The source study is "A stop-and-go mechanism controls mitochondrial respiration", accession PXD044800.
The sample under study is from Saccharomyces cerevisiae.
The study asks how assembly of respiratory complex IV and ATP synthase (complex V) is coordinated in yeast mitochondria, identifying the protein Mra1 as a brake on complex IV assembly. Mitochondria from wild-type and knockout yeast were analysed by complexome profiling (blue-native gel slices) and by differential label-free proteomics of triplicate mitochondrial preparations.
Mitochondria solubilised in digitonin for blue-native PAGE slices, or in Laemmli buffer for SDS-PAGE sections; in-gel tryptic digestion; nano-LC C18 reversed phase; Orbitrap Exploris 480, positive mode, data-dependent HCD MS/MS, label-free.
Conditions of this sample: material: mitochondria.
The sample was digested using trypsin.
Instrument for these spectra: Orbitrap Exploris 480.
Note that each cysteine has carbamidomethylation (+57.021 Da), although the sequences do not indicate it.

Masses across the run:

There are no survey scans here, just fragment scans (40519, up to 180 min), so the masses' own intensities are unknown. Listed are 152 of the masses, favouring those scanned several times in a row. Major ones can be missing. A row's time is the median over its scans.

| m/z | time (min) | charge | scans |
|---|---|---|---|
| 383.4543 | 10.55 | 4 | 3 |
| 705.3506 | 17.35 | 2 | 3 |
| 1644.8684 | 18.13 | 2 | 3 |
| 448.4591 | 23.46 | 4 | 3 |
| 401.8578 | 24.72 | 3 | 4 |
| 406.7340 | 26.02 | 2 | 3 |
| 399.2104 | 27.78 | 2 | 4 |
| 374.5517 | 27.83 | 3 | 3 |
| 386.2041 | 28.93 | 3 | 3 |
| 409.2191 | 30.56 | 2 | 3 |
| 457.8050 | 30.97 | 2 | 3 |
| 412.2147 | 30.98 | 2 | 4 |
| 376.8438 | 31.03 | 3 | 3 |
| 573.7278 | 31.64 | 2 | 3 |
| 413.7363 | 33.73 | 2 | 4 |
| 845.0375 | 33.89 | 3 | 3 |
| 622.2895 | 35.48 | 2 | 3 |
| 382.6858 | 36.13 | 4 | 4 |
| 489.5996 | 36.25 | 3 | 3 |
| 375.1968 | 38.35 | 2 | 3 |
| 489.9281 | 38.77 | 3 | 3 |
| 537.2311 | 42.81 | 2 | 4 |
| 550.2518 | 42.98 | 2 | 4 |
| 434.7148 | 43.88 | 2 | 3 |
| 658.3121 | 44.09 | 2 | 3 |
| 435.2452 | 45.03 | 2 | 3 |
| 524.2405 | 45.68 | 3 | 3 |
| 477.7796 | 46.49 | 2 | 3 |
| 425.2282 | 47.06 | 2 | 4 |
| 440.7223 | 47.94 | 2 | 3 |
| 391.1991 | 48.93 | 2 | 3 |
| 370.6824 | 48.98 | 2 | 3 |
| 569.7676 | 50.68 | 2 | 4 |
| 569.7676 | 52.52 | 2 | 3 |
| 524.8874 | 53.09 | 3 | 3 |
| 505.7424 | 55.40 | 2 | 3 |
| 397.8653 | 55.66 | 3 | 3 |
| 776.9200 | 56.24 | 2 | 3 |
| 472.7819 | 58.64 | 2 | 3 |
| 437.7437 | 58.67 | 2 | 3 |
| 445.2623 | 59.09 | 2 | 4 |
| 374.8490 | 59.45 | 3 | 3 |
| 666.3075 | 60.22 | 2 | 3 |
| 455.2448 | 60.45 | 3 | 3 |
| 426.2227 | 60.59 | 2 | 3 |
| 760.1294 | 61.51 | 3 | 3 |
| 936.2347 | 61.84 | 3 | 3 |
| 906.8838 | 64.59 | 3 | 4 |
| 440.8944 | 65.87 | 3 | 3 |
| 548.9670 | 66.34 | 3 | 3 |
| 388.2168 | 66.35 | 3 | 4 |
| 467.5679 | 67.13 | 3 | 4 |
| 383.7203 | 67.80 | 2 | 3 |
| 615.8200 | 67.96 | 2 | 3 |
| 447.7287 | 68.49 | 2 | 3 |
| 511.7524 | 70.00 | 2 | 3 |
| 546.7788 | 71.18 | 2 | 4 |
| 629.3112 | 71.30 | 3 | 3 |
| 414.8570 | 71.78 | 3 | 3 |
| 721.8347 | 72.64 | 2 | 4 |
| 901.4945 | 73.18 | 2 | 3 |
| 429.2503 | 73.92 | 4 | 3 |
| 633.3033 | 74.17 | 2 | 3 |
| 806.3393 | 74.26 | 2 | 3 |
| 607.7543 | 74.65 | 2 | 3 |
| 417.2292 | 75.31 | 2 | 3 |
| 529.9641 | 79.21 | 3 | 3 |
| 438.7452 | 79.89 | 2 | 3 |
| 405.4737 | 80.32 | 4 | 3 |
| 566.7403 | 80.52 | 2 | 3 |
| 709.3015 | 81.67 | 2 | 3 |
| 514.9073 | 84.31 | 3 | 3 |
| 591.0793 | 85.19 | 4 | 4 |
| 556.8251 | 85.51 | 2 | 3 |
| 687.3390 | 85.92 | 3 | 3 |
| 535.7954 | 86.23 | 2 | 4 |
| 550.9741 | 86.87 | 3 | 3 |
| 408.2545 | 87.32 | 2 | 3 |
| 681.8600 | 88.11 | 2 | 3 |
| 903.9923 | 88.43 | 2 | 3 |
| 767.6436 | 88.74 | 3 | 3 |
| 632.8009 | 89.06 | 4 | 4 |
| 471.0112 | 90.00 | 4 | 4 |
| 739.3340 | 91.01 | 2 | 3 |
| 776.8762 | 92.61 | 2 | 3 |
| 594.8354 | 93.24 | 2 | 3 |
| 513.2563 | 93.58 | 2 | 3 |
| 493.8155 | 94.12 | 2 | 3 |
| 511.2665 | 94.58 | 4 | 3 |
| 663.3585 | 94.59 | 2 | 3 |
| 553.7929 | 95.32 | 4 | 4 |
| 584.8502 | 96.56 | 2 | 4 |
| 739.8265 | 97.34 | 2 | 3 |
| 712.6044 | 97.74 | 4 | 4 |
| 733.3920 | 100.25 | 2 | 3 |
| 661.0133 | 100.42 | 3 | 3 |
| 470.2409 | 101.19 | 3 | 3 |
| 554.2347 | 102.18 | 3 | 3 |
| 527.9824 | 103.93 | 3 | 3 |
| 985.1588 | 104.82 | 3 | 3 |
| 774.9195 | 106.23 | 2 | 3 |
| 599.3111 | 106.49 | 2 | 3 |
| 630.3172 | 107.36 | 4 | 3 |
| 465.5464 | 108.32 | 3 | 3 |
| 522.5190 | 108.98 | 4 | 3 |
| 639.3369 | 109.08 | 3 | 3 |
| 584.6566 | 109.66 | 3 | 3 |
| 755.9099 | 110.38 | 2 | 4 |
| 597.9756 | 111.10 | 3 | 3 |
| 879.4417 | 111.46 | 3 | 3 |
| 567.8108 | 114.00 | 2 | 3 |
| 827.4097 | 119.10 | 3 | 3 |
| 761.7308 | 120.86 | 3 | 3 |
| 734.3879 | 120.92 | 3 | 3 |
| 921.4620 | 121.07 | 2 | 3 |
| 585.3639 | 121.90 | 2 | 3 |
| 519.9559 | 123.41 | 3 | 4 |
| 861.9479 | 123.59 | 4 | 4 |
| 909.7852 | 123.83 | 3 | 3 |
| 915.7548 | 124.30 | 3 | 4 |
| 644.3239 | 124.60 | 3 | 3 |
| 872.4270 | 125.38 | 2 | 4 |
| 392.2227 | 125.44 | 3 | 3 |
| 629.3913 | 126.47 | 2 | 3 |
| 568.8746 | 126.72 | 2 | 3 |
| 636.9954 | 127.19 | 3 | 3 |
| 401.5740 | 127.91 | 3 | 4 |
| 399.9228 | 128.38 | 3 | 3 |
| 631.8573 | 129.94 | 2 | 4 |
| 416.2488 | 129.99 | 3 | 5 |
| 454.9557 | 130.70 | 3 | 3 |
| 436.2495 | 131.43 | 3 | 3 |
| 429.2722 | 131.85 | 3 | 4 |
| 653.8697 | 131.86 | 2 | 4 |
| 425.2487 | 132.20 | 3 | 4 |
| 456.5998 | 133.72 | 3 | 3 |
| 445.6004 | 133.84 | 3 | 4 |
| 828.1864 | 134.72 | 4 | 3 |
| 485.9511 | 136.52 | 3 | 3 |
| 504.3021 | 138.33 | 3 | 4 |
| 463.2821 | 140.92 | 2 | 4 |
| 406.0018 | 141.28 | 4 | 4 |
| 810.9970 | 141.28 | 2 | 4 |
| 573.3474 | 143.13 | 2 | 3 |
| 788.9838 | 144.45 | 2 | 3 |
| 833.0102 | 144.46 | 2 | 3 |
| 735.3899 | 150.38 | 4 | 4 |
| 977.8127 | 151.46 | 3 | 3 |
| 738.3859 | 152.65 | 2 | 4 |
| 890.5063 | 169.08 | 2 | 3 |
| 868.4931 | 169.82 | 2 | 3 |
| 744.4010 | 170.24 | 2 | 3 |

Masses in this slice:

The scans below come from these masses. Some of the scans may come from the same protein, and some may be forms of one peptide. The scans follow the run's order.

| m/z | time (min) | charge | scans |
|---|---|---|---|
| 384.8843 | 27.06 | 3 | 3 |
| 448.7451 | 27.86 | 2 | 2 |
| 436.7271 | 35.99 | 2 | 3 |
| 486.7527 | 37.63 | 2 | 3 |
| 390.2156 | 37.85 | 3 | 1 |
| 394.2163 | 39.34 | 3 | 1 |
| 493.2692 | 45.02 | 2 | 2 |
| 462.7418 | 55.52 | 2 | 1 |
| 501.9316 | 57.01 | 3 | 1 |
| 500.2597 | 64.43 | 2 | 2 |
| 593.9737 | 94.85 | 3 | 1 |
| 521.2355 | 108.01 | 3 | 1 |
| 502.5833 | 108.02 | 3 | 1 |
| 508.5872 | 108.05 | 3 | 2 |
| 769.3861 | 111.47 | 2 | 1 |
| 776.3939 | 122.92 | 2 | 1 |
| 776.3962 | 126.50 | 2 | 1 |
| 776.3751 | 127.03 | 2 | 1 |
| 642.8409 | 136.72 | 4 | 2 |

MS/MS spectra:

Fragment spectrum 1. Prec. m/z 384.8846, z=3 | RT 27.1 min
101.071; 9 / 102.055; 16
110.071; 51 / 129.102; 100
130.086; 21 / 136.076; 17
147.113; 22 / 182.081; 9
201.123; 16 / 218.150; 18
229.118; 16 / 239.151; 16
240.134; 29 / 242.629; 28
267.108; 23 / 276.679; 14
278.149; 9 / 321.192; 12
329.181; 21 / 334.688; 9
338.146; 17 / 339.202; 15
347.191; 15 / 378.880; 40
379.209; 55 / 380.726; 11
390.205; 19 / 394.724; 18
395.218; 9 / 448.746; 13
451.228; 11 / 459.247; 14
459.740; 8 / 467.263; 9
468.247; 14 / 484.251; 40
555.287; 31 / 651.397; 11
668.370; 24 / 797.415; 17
Identified fragments: 147.113 y1+, 218.150 y2+, 347.191 y3+, 484.251 y4+, 242.629 y4++, 555.287 y5+, 278.149 y5++, 668.370 y6+, 334.688 y6++, 797.415 y7+, 448.746 y8++, 468.247 b8++, 129.102 y1-H2O+, 130.086 y1-NH3+, 201.123 y2-NH3+, 329.181 y3-H2O+, 390.205 y7-H2O++, 239.151 b2-H2O+, 240.134 b2-NH3+, 339.202 b3-NH3+, 467.263 b4-H2O+, 394.724 b7-H2O++, 395.218 b7-NH3++, 459.247 b8-H2O++, 459.740 b8-NH3++, 101.071 a1+, 378.880 p-H2O+++, 379.209 p-NH3+++, 229.118 internal-VE, 267.108 internal-HE, 338.146 internal-AHE, 451.228 internal-ELAH, 102.055 E immonium, 110.071 H immonium
What it could be: {"QKVELAHEAK": "very high, 99%"}

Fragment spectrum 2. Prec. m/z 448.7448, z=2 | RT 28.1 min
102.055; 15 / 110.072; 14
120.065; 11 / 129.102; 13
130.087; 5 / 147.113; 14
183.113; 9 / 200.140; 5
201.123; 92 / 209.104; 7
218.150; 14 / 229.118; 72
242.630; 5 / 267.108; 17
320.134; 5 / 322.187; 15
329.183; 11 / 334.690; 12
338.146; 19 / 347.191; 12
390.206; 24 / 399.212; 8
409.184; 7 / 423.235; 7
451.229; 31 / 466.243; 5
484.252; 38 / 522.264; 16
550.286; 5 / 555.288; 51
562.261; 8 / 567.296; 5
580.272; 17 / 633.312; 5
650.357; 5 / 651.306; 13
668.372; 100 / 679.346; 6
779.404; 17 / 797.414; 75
Against scan 1, the neutral mass is about 256.16 Da lighter. Shared peaks include that scan's y2+, y3+, y4+, y4++, y5+, y6+, y6++ and y7+.
Identified fragments: 147.113 y1+, 218.150 y2+, 347.191 y3+, 484.252 y4+, 242.630 y4++, 555.288 y5+, 668.372 y6+, 334.690 y6++, 797.414 y7+, 399.212 y7++, 229.118 b2+, 679.346 b6+, 129.102 y1-H2O+, 130.087 y1-NH3+, 200.140 y2-H2O+, 329.183 y3-H2O+, 466.243 y4-H2O+, 650.357 y6-H2O+, 779.404 y7-H2O+, 390.206 y7-H2O++, 201.123 a2+, 209.104 internal-AH, 267.108 internal-HE, 320.134 internal-AHE-H2O, 322.187 internal-LAH, 338.146 internal-AHE, 409.184 internal-AHEA, 451.229 internal-ELAH, 102.055 E immonium, 110.072 H immonium
What it could be: {"VELAHEAK": "very high, 99%"}

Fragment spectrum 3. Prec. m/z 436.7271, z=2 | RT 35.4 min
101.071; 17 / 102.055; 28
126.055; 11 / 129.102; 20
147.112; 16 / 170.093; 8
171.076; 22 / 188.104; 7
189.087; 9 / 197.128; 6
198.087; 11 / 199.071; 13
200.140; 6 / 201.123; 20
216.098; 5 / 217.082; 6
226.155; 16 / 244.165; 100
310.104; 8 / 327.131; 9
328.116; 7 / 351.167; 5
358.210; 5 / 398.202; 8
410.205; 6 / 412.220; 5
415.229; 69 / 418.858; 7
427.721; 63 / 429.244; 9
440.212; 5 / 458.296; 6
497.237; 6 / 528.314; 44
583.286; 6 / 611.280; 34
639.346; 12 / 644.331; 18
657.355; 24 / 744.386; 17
Identified fragments: 147.112 y1+, 244.165 y2+, 358.210 y3+, 415.229 y4+, 528.314 y5+, 657.355 y6+, 744.386 y7+, 216.098 b2+, 129.102 y1-H2O+, 226.155 y2-H2O+, 398.202 y4-NH3+, 639.346 y6-H2O+, 198.087 b2-H2O+, 199.071 b2-NH3+, 327.131 b3-H2O+, 328.116 b3-NH3+, 440.212 b4-H2O+, 497.237 b5-H2O+, 611.280 b6-H2O+, 101.071 a1+, 188.104 a2+, 427.721 p-H2O++, 189.087 internal-SE-CO, 217.082 internal-SE, 102.055 E immonium
What it could be: {"QSELGNPK": "very high, 99%"}

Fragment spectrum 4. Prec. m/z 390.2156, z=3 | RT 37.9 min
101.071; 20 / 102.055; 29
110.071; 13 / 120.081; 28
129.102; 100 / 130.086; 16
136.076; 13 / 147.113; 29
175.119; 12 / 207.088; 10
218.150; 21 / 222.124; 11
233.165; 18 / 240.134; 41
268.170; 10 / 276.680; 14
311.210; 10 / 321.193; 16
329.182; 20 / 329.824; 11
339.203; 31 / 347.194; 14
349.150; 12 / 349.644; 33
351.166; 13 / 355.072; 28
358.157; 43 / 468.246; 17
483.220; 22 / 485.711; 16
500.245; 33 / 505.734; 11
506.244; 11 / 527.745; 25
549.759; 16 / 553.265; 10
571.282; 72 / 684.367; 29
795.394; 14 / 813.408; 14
Compared with scan 1, the neutral mass is about 15.99 Da heavier. Recurring here: that scan's y1+, y2+ and y3+. Moved by the same mass: scan 1's y4+ to 500.245, y5+ to 571.282, y6+ to 684.367, y7+ to 813.408.
Identified fragments: 147.113 y1+, 218.150 y2+, 347.194 y3+, 500.245 y4+, 571.282 y5+, 684.367 y6+, 813.408 y7+, 129.102 y1-H2O+, 130.086 y1-NH3+, 329.182 y3-H2O+, 483.220 y4-NH3+, 795.394 y7-H2O+, 240.134 b2-NH3+, 120.081 b2-H2O++, 339.203 b3-NH3+, 468.246 b4-NH3+, 101.071 a1+, 102.055 E immonium, 110.071 H immonium
What it could be: {"QKVELAH[+15.9949]EAK": "high, 90%"}

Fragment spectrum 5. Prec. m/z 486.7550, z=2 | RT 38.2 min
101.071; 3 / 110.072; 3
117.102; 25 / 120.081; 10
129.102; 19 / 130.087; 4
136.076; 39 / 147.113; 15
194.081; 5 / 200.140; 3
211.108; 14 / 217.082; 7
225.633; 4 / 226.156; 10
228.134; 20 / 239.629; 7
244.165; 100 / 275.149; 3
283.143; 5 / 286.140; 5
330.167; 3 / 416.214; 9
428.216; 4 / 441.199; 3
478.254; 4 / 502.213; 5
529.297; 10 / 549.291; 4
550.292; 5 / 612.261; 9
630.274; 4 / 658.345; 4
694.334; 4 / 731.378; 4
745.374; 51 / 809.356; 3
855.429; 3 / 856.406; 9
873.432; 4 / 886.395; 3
Identified fragments: 147.113 y1+, 244.165 y2+, 416.214 y4+, 529.297 y5+, 658.345 y6+, 745.374 y7+, 873.432 y8+, 228.134 b2+, 129.102 y1-H2O+, 130.087 y1-NH3+, 226.156 y2-H2O+, 856.406 y8-NH3+, 428.216 y8-H2O++, 211.108 b2-NH3+, 200.140 a2+, 217.082 internal-SE, 286.140 internal-LGN[+0.9840], 330.167 internal-SEL, 101.071 Q immonium
What it could be: {"VQSELGN[+0.9840]PK": "very high, 98%"}

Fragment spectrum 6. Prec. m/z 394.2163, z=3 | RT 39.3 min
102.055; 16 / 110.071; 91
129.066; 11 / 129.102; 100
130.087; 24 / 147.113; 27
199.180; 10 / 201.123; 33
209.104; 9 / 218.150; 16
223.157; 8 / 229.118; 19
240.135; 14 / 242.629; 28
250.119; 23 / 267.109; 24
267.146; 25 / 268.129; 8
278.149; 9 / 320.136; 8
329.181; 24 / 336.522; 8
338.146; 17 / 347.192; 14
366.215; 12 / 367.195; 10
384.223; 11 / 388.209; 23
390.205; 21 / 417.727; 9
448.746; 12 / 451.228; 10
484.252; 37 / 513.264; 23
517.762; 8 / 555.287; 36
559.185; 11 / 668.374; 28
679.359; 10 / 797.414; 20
Compared with scan 1, this peptide measures about 28.00 Da heavier. Shared peaks include that scan's y3+, y4+, y4++, y5+, y5++, y6+, y7+ and y8++.
Identified fragments: 147.113 y1+, 218.150 y2+, 347.192 y3+, 484.252 y4+, 242.629 y4++, 555.287 y5+, 278.149 y5++, 668.374 y6+, 797.414 y7+, 448.746 y8++, 384.223 b3+, 513.264 b4+, 417.727 b7++, 517.762 b9++, 129.102 y1-H2O+, 130.087 y1-NH3+, 201.123 y2-NH3+, 329.181 y3-H2O+, 390.205 y7-H2O++, 267.146 b2-H2O+, 268.129 b2-NH3+, 366.215 b3-H2O+, 367.195 b3-NH3+, 129.066 a1+, 388.209 p-H2O+++, 209.104 internal-AH, 229.118 internal-VE, 267.109 internal-HE, 320.136 internal-AHE-H2O, 338.146 internal-AHE, 451.228 internal-ELAH, 102.055 E immonium, 110.071 H immonium
What it could be: {"[+27.9949]-QKVELAHEAK": "moderate, 80%", "QK[+27.9949]VELAHEAK": "very low, 5%"}

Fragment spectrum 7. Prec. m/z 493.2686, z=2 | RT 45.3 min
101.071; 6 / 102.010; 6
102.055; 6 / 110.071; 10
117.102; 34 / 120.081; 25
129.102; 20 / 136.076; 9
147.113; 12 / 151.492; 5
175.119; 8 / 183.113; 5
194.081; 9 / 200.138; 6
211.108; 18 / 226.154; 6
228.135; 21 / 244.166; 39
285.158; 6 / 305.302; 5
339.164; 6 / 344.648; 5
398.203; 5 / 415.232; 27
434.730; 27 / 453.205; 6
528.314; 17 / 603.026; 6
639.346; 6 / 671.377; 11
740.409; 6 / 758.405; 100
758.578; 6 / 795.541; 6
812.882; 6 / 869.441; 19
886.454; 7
Relative to scan 5, this peptide measures about 13.03 Da heavier. Shared peaks include that scan's b2+, y1+ and y2+. Shifted by that mass: scan 5's y6+ to 671.377, y7+ to 758.405.
Identified fragments: 147.113 y1+, 244.166 y2+, 415.232 y4+, 528.314 y5+, 671.377 y6+, 758.405 y7+, 228.135 b2+, 129.102 y1-H2O+, 226.154 y2-H2O+, 398.203 y4-NH3+, 869.441 y8-NH3+, 434.730 y8-H2O++, 211.108 b2-NH3+, 200.138 a2+, 285.158 internal-LGN, 101.071 Q immonium
What it could be: {"VQSE[+14.0157]LGNPK": "high, 90%"}

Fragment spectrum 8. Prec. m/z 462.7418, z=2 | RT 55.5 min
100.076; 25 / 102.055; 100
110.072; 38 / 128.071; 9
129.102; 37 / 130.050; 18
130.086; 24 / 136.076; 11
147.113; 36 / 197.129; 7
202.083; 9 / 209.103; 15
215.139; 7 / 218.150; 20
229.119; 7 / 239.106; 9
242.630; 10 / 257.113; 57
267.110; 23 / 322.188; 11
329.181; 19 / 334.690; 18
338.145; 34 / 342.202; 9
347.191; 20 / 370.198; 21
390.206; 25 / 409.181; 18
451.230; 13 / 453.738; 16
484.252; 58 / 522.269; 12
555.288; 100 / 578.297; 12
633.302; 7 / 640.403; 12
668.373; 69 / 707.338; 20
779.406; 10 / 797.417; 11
Against scan 2, this peptide measures about 27.99 Da heavier. The peaks in common include that scan's y2+, y3+, y4+, y4++, y5+, y6+, y6++ and y7+. Shifted by that mass: that scan's b2+ to 257.113, b6+ to 707.338.
Identified fragments: 147.113 y1+, 218.150 y2+, 347.191 y3+, 484.252 y4+, 242.630 y4++, 555.288 y5+, 668.373 y6+, 334.690 y6++, 797.417 y7+, 128.071 b1+, 257.113 b2+, 370.198 b3+, 578.297 b5+, 707.338 b6+, 129.102 y1-H2O+, 130.086 y1-NH3+, 329.181 y3-H2O+, 779.406 y7-H2O+, 390.206 y7-H2O++, 239.106 b2-H2O+, 100.076 a1+, 229.119 a2+, 342.202 a3+, 453.738 p-H2O++, 209.103 internal-AH, 267.110 internal-HE, 322.188 internal-LAH, 338.145 internal-AHE, 409.181 internal-AHEA, 451.230 internal-ELAH, 102.055 E immonium, 110.072 H immonium
What it could be: {"[+27.9949]-VELAHEAK": "high, 90%"}

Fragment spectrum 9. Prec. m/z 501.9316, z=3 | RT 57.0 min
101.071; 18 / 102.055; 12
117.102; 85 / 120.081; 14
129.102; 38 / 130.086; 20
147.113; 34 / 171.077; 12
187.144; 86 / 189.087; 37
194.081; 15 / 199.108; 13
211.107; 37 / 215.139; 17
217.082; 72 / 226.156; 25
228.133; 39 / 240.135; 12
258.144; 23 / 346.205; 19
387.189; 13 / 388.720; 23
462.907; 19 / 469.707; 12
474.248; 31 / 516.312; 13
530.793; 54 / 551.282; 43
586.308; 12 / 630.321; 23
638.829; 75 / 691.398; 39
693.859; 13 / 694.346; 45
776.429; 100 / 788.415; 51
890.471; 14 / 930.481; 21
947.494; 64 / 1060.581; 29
Against scan 5, this peptide measures about 531.28 Da heavier. Shared peaks include scan 5's b2+ and y1+. Shifted by that mass: scan 5's y4+ to 947.494 (y8+ here), y5+ to 1060.581 (y9+ here).
Identified fragments: 147.113 y1+, 551.282 y4+, 776.429 y6+, 388.720 y6++, 890.471 y7+, 947.494 y8+, 474.248 y8++, 1060.581 y9+, 530.793 y9++, 638.829 y11++, 228.133 b2+, 129.102 y1-H2O+, 130.086 y1-NH3+, 258.144 y2-H2O+, 387.189 y3-NH3+, 586.308 y10-H2O++, 630.321 y11-NH3++, 693.859 y12-H2O++, 694.346 y12-NH3++, 211.107 b2-NH3+, 189.087 internal-SE-CO, 217.082 internal-SE, 226.156 internal-PK, 101.071 Q immonium, 102.055 E immonium, 120.081 F immonium
What it could be: {"VQSELGNPKFQEK": "very high, 99%"}

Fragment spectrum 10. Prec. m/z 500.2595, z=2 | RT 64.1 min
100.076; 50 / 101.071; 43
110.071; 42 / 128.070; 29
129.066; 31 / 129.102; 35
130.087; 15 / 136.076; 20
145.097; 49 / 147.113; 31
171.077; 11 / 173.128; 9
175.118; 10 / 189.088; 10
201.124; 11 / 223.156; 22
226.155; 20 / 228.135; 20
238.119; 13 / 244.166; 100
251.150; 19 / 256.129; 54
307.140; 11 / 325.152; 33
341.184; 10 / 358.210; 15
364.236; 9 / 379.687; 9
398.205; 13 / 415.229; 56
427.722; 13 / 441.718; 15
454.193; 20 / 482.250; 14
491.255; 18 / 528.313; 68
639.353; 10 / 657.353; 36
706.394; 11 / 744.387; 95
Against scan 7, this peptide measures about 13.98 Da heavier. Recurring here: that scan's y1+, y2+, y4+ and y5+.
Identified fragments: 147.113 y1+, 244.166 y2+, 358.210 y3+, 415.229 y4+, 528.313 y5+, 657.353 y6+, 744.387 y7+, 128.070 b1+, 256.129 b2+, 129.102 y1-H2O+, 130.087 y1-NH3+, 226.155 y2-H2O+, 341.184 y3-NH3+, 398.205 y4-NH3+, 427.722 y8-H2O++, 238.119 b2-H2O+, 325.152 b3-H2O+, 454.193 b4-H2O+, 100.076 a1+, 228.135 a2+, 491.255 p-H2O++, 101.071 Q immonium
What it could be: {"[+27.9949]-VQSELGNPK": "high, 90%"}

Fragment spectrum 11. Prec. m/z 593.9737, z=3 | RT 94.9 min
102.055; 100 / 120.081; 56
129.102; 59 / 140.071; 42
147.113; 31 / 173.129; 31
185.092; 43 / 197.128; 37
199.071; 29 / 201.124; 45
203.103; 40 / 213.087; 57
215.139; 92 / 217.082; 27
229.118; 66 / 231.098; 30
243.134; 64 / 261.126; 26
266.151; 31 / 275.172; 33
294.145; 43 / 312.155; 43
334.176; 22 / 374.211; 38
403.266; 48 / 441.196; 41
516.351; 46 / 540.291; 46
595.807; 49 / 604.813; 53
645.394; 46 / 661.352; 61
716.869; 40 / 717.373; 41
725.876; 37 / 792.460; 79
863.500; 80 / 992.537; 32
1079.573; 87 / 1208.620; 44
Identified fragments: 147.113 y1+, 275.172 y2+, 403.266 y3+, 516.351 y4+, 645.394 y5+, 792.460 y6+, 863.500 y7+, 992.537 y8+, 1079.573 y9+, 540.291 y9++, 1208.620 y10+, 604.813 y10++, 661.352 y11++, 725.876 y12++, 231.098 b2+, 129.102 y1-H2O+, 595.807 y10-H2O++, 716.869 y12-H2O++, 213.087 b2-H2O+, 312.155 b3-H2O+, 441.196 b4-H2O+, 102.055 a1+, 203.103 a2+, 173.129 internal-TV-CO, 199.071 internal-ES-H2O, 201.124 internal-TV, 215.139 internal-EL-CO, 217.082 internal-ES, 229.118 internal-VE, 243.134 internal-EL, 120.081 F immonium, 717.373 y12-H2O++ M+1
What it could be: {"ETVELESEAFELKQK": "very high, 99%"}

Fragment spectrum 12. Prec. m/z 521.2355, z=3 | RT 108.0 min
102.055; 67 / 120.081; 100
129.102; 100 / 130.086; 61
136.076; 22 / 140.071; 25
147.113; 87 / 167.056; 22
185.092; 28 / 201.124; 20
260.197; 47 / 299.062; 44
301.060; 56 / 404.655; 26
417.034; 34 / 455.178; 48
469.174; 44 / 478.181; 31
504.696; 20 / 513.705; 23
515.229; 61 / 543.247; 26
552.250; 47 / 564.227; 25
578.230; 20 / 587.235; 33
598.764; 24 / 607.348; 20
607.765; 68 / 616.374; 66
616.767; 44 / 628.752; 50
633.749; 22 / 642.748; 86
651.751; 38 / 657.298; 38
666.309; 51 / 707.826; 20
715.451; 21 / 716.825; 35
Against scan 11, the neutral mass is about 218.21 Da lighter. The peaks in common include that scan's y1+. Moved by the same mass, divided by the ion's charge: that scan's y11++ to 552.250 (y9++ here), y12++ to 616.767 (y10++ here).
Identified fragments: 147.113 y1+, 260.197 y2+, 607.348 y5+, 552.250 y9++, 616.767 y10++, 666.309 y11++, 716.825 y12++, 129.102 y1-H2O+, 130.086 y1-NH3+, 543.247 y9-H2O++, 607.765 y10-H2O++, 657.298 y11-H2O++, 707.826 y12-H2O++, 102.055 a1+, 515.229 p-H2O+++, 201.124 internal-TV, 120.081 F immonium
What it could be: {"ETVELESEAFELK, carrying a calcium ion in place of two protons (+37.947 Da) at an undetermined site": "high, 90%"}

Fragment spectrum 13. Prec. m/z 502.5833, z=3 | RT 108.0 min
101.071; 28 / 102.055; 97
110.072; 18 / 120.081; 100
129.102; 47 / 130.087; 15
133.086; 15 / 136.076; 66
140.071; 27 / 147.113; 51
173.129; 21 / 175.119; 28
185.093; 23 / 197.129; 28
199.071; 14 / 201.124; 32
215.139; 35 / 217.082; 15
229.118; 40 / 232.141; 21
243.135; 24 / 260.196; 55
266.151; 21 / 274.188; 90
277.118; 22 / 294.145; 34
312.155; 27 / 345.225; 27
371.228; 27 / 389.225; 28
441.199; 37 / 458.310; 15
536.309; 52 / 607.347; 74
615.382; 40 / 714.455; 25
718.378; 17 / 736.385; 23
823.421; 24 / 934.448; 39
Identified fragments: 147.113 y1+, 260.196 y2+, 536.309 y4+, 607.347 y5+, 736.385 y6+, 823.421 y7+, 312.155 b3+, 441.199 b4+, 129.102 y1-H2O+, 130.087 y1-NH3+, 371.228 y3-H2O+, 718.378 y6-H2O+, 934.448 y8-H2O+, 294.145 b3-H2O+, 102.055 a1+, 185.093 a2+, 199.071 internal-ES-H2O, 201.124 internal-VE-CO, 215.139 internal-EL-CO, 217.082 internal-ES, 229.118 internal-VE, 243.135 internal-EL, 277.118 internal-FE, 120.081 F immonium
What it could be: {"ET[-18.0106]VELESEAFELK": "very low, 30%", "ETVELE[-18.0106]SEAFELK": "very low, 30%", "E[-18.0106]TVELESEAFELK": "very low, 25%"}

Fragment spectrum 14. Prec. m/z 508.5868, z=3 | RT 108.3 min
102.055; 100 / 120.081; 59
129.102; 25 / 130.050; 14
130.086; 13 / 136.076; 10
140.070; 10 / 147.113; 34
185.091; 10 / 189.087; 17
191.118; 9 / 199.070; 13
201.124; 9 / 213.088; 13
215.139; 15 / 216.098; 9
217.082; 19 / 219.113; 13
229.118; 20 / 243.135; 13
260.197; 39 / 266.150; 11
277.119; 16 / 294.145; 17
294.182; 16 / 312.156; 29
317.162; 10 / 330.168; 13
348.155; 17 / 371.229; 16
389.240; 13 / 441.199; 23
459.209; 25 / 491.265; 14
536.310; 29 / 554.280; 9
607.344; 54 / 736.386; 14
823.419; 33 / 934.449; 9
Relative to scan 12, this peptide measures about 37.95 Da lighter. The peaks in common include scan 12's y1+, y2+ and y5+.
Identified fragments: 147.113 y1+, 260.197 y2+, 389.240 y3+, 536.310 y4+, 607.344 y5+, 736.386 y6+, 823.419 y7+, 330.168 b3+, 459.209 b4+, 129.102 y1-H2O+, 130.086 y1-NH3+, 371.229 y3-H2O+, 934.449 y8-H2O+, 213.088 b2-H2O+, 312.156 b3-H2O+, 441.199 b4-H2O+, 554.280 b5-H2O+, 102.055 a1+, 189.087 internal-ES-CO, 191.118 internal-AF-CO, 199.070 internal-ES-H2O, 201.124 internal-TV, 215.139 internal-EL-CO, 217.082 internal-ES, 219.113 internal-AF, 229.118 internal-VE, 243.135 internal-EL, 277.119 internal-FE, 348.155 internal-EAF, 120.081 F immonium
What it could be: {"ETVELESEAFELK": "very high, 99%"}

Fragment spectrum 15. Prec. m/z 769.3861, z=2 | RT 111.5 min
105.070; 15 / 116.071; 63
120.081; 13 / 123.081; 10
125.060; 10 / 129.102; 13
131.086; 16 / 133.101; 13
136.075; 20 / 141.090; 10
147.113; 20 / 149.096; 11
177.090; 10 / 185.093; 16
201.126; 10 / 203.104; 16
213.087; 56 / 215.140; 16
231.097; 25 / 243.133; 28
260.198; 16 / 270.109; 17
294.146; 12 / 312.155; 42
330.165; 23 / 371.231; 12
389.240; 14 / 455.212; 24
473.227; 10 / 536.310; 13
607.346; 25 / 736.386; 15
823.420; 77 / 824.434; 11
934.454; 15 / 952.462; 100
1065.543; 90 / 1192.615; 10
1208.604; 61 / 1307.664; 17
Relative to scan 14, the neutral mass is about 14.02 Da heavier. The peaks in common include that scan's b3+, y1+, y2+, y3+, y4+, y5+, y6+ and y7+. Shifted by that mass: scan 14's b4+ to 473.227.
Identified fragments: 147.113 y1+, 260.198 y2+, 389.240 y3+, 536.310 y4+, 607.346 y5+, 736.386 y6+, 823.420 y7+, 952.462 y8+, 1065.543 y9+, 1208.604 y10+, 1307.664 y11+, 231.097 b2+, 330.165 b3+, 473.227 b4+, 129.102 y1-H2O+, 371.231 y3-H2O+, 934.454 y8-H2O+, 213.087 b2-H2O+, 312.155 b3-H2O+, 455.212 b4-H2O+, 203.104 a2+, 215.140 internal-VE[+14.0157]-CO, 243.133 internal-VE[+14.0157], 120.081 F immonium
What it could be: {"ETVE[+14.0157]LESEAFELK": "high, 90%"}

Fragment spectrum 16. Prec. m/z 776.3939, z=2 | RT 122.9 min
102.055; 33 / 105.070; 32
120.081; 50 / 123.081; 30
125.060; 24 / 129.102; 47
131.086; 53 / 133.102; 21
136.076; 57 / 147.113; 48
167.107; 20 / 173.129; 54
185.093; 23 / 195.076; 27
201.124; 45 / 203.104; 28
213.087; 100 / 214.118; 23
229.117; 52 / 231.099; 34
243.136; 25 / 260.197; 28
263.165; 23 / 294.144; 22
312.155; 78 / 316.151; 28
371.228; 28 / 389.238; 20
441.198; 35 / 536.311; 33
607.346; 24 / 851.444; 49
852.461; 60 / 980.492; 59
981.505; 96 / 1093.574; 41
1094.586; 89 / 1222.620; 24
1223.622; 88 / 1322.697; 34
Identified fragments: 147.113 y1+, 260.197 y2+, 389.238 y3+, 536.311 y4+, 607.346 y5+, 980.492 y8+, 1093.574 y9+, 1222.620 y10+, 231.099 b2+, 129.102 y1-H2O+, 371.228 y3-H2O+, 213.087 b2-H2O+, 312.155 b3-H2O+, 441.198 b4-H2O+, 102.055 a1+, 203.104 a2+, 120.081 F immonium
What it could be: {"ETVELE[+14.0157]SE[+14.0157]AFELK": "very low, 35%"}

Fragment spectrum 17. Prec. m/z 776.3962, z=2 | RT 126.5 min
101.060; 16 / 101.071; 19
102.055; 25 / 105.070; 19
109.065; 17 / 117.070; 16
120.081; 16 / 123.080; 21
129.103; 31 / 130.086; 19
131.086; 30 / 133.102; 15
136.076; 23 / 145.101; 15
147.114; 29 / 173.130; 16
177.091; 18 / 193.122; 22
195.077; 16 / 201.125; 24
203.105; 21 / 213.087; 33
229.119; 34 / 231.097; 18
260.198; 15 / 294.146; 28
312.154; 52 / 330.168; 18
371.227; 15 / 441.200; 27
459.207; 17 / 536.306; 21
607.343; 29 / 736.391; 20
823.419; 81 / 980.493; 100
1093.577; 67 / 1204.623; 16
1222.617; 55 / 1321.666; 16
Compared with scan 15, the neutral mass is about 14.02 Da heavier. Recurring here: scan 15's b2+, b3+, y1+, y2+, y4+ and y5+. Shifted by that mass: scan 15's y10+ to 1222.617.
Identified fragments: 147.114 y1+, 260.198 y2+, 536.306 y4+, 607.343 y5+, 980.493 y8+, 1093.577 y9+, 1222.617 y10+, 231.097 b2+, 330.168 b3+, 459.207 b4+, 129.103 y1-H2O+, 130.086 y1-NH3+, 371.227 y3-H2O+, 213.087 b2-H2O+, 312.154 b3-H2O+, 441.200 b4-H2O+, 102.055 a1+, 203.105 a2+, 229.119 internal-VE, 120.081 F immonium
What it could be: {"ETVELE[+14.0157]SE[+14.0157]AFELK": "high, 90%"}

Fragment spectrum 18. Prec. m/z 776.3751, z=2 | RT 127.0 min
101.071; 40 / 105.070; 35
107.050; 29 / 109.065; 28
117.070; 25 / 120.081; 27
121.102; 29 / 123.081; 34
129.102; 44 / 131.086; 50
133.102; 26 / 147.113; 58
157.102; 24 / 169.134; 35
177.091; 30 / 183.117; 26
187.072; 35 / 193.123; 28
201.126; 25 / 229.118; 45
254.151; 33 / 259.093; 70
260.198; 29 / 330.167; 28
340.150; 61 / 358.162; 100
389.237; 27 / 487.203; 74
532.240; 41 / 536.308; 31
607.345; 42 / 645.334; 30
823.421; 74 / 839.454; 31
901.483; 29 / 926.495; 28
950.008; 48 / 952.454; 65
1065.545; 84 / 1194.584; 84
Relative to scan 14, the neutral mass is about 28.00 Da heavier. The peaks in common include scan 14's y1+, y2+, y3+, y4+, y5+ and y7+. Moved by the same mass: scan 14's b3+ to 358.162, b4+ to 487.203.
Identified fragments: 147.113 y1+, 260.198 y2+, 389.237 y3+, 536.308 y4+, 607.345 y5+, 823.421 y7+, 952.454 y8+, 1065.545 y9+, 1194.584 y10+, 259.093 b2+, 358.162 b3+, 487.203 b4+, 129.102 y1-H2O+, 340.150 b3-H2O+, 330.167 a3+, 229.118 internal-VE, 120.081 F immonium
What it could be: {"[+27.9949]-ETVELESEAFELK": "high, 90%"}

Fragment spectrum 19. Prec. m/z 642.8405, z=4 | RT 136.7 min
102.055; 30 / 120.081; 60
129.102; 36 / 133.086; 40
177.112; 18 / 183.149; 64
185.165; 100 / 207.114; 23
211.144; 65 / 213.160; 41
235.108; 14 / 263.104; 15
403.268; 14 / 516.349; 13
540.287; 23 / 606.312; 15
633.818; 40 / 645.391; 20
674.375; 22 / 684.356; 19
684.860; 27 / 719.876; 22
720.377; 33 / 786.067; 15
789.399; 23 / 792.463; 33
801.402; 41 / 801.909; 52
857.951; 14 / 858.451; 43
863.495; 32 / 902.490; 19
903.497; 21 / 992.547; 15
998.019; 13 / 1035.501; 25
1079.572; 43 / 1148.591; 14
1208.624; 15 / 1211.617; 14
Against scan 11, the neutral mass is about 788.43 Da heavier. The peaks in common include that scan's y4+, y5+, y6+, y7+, y8+, y9+, y9++ and y10+.
Identified fragments: 403.268 y3+, 516.349 y4+, 645.391 y5+, 792.463 y6+, 863.495 y7+, 992.547 y8+, 1079.572 y9+, 540.287 y9++, 1208.624 y10+, 998.019 y17++, 786.067 y20+++, 213.160 b2+, 1211.617 b21++, 129.102 y1-H2O+, 185.165 a2+, 102.055 E immonium, 120.081 F immonium
What it could be: {"VLFDVSKETVELESEAFELKQK": "very high, 99%"}

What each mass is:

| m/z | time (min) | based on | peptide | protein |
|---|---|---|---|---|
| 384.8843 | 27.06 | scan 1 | QKVELAHEAK | ATP4 |
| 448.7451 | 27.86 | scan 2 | VELAHEAK | ATP4 |
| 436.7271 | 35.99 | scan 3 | QSELGNPK | ATP4 |
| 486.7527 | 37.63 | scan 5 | VQSELGN[+0.9840]PK | ATP4 |
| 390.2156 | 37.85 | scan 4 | QKVELAH[+15.9949]EAK | ATP4 |
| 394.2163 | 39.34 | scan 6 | [+27.9949]-QKVELAHEAK (site uncertain) | ATP4 |
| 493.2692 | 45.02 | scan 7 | VQSE[+14.0157]LGNPK | ATP4 |
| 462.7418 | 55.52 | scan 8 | [+27.9949]-VELAHEAK | ATP4 |
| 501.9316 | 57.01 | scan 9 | VQSELGNPKFQEK | ATP4 |
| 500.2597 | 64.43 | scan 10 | [+27.9949]-VQSELGNPK | ATP4 |
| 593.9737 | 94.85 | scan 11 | ETVELESEAFELKQK | ATP4 |
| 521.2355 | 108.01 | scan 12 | ETVELESEAFELK with a calcium ion in place of two protons (+37.947 Da); the site is not settled | ATP4 |
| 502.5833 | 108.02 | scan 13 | ET[-18.0106]VELESEAFELK (site uncertain) | ATP4 |
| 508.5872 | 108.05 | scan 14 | ETVELESEAFELK | ATP4 |
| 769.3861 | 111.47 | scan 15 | ETVE[+14.0157]LESEAFELK | ATP4 |
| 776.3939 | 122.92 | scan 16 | ETVELE[+14.0157]SE[+14.0157]AFELK (only a guess) | ATP4, if the peptide is right |
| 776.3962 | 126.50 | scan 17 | ETVELE[+14.0157]SE[+14.0157]AFELK | ATP4 |
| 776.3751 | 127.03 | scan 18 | [+27.9949]-ETVELESEAFELK | ATP4 |
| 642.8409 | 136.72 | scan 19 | VLFDVSKETVELESEAFELKQK | ATP4 |

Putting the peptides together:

- Scans 1, 2, 3, 4, 5, 6, 7, 8, 9, 10, 11, 12, 13, 14, 15, 17, 18 and 19: 8 peptides of ATP synthase subunit 4, mitochondrial (ATP4, P05626). These scans cover residues 157-186 and 215-227 of its 244 residues. Scan 16 may belong here too.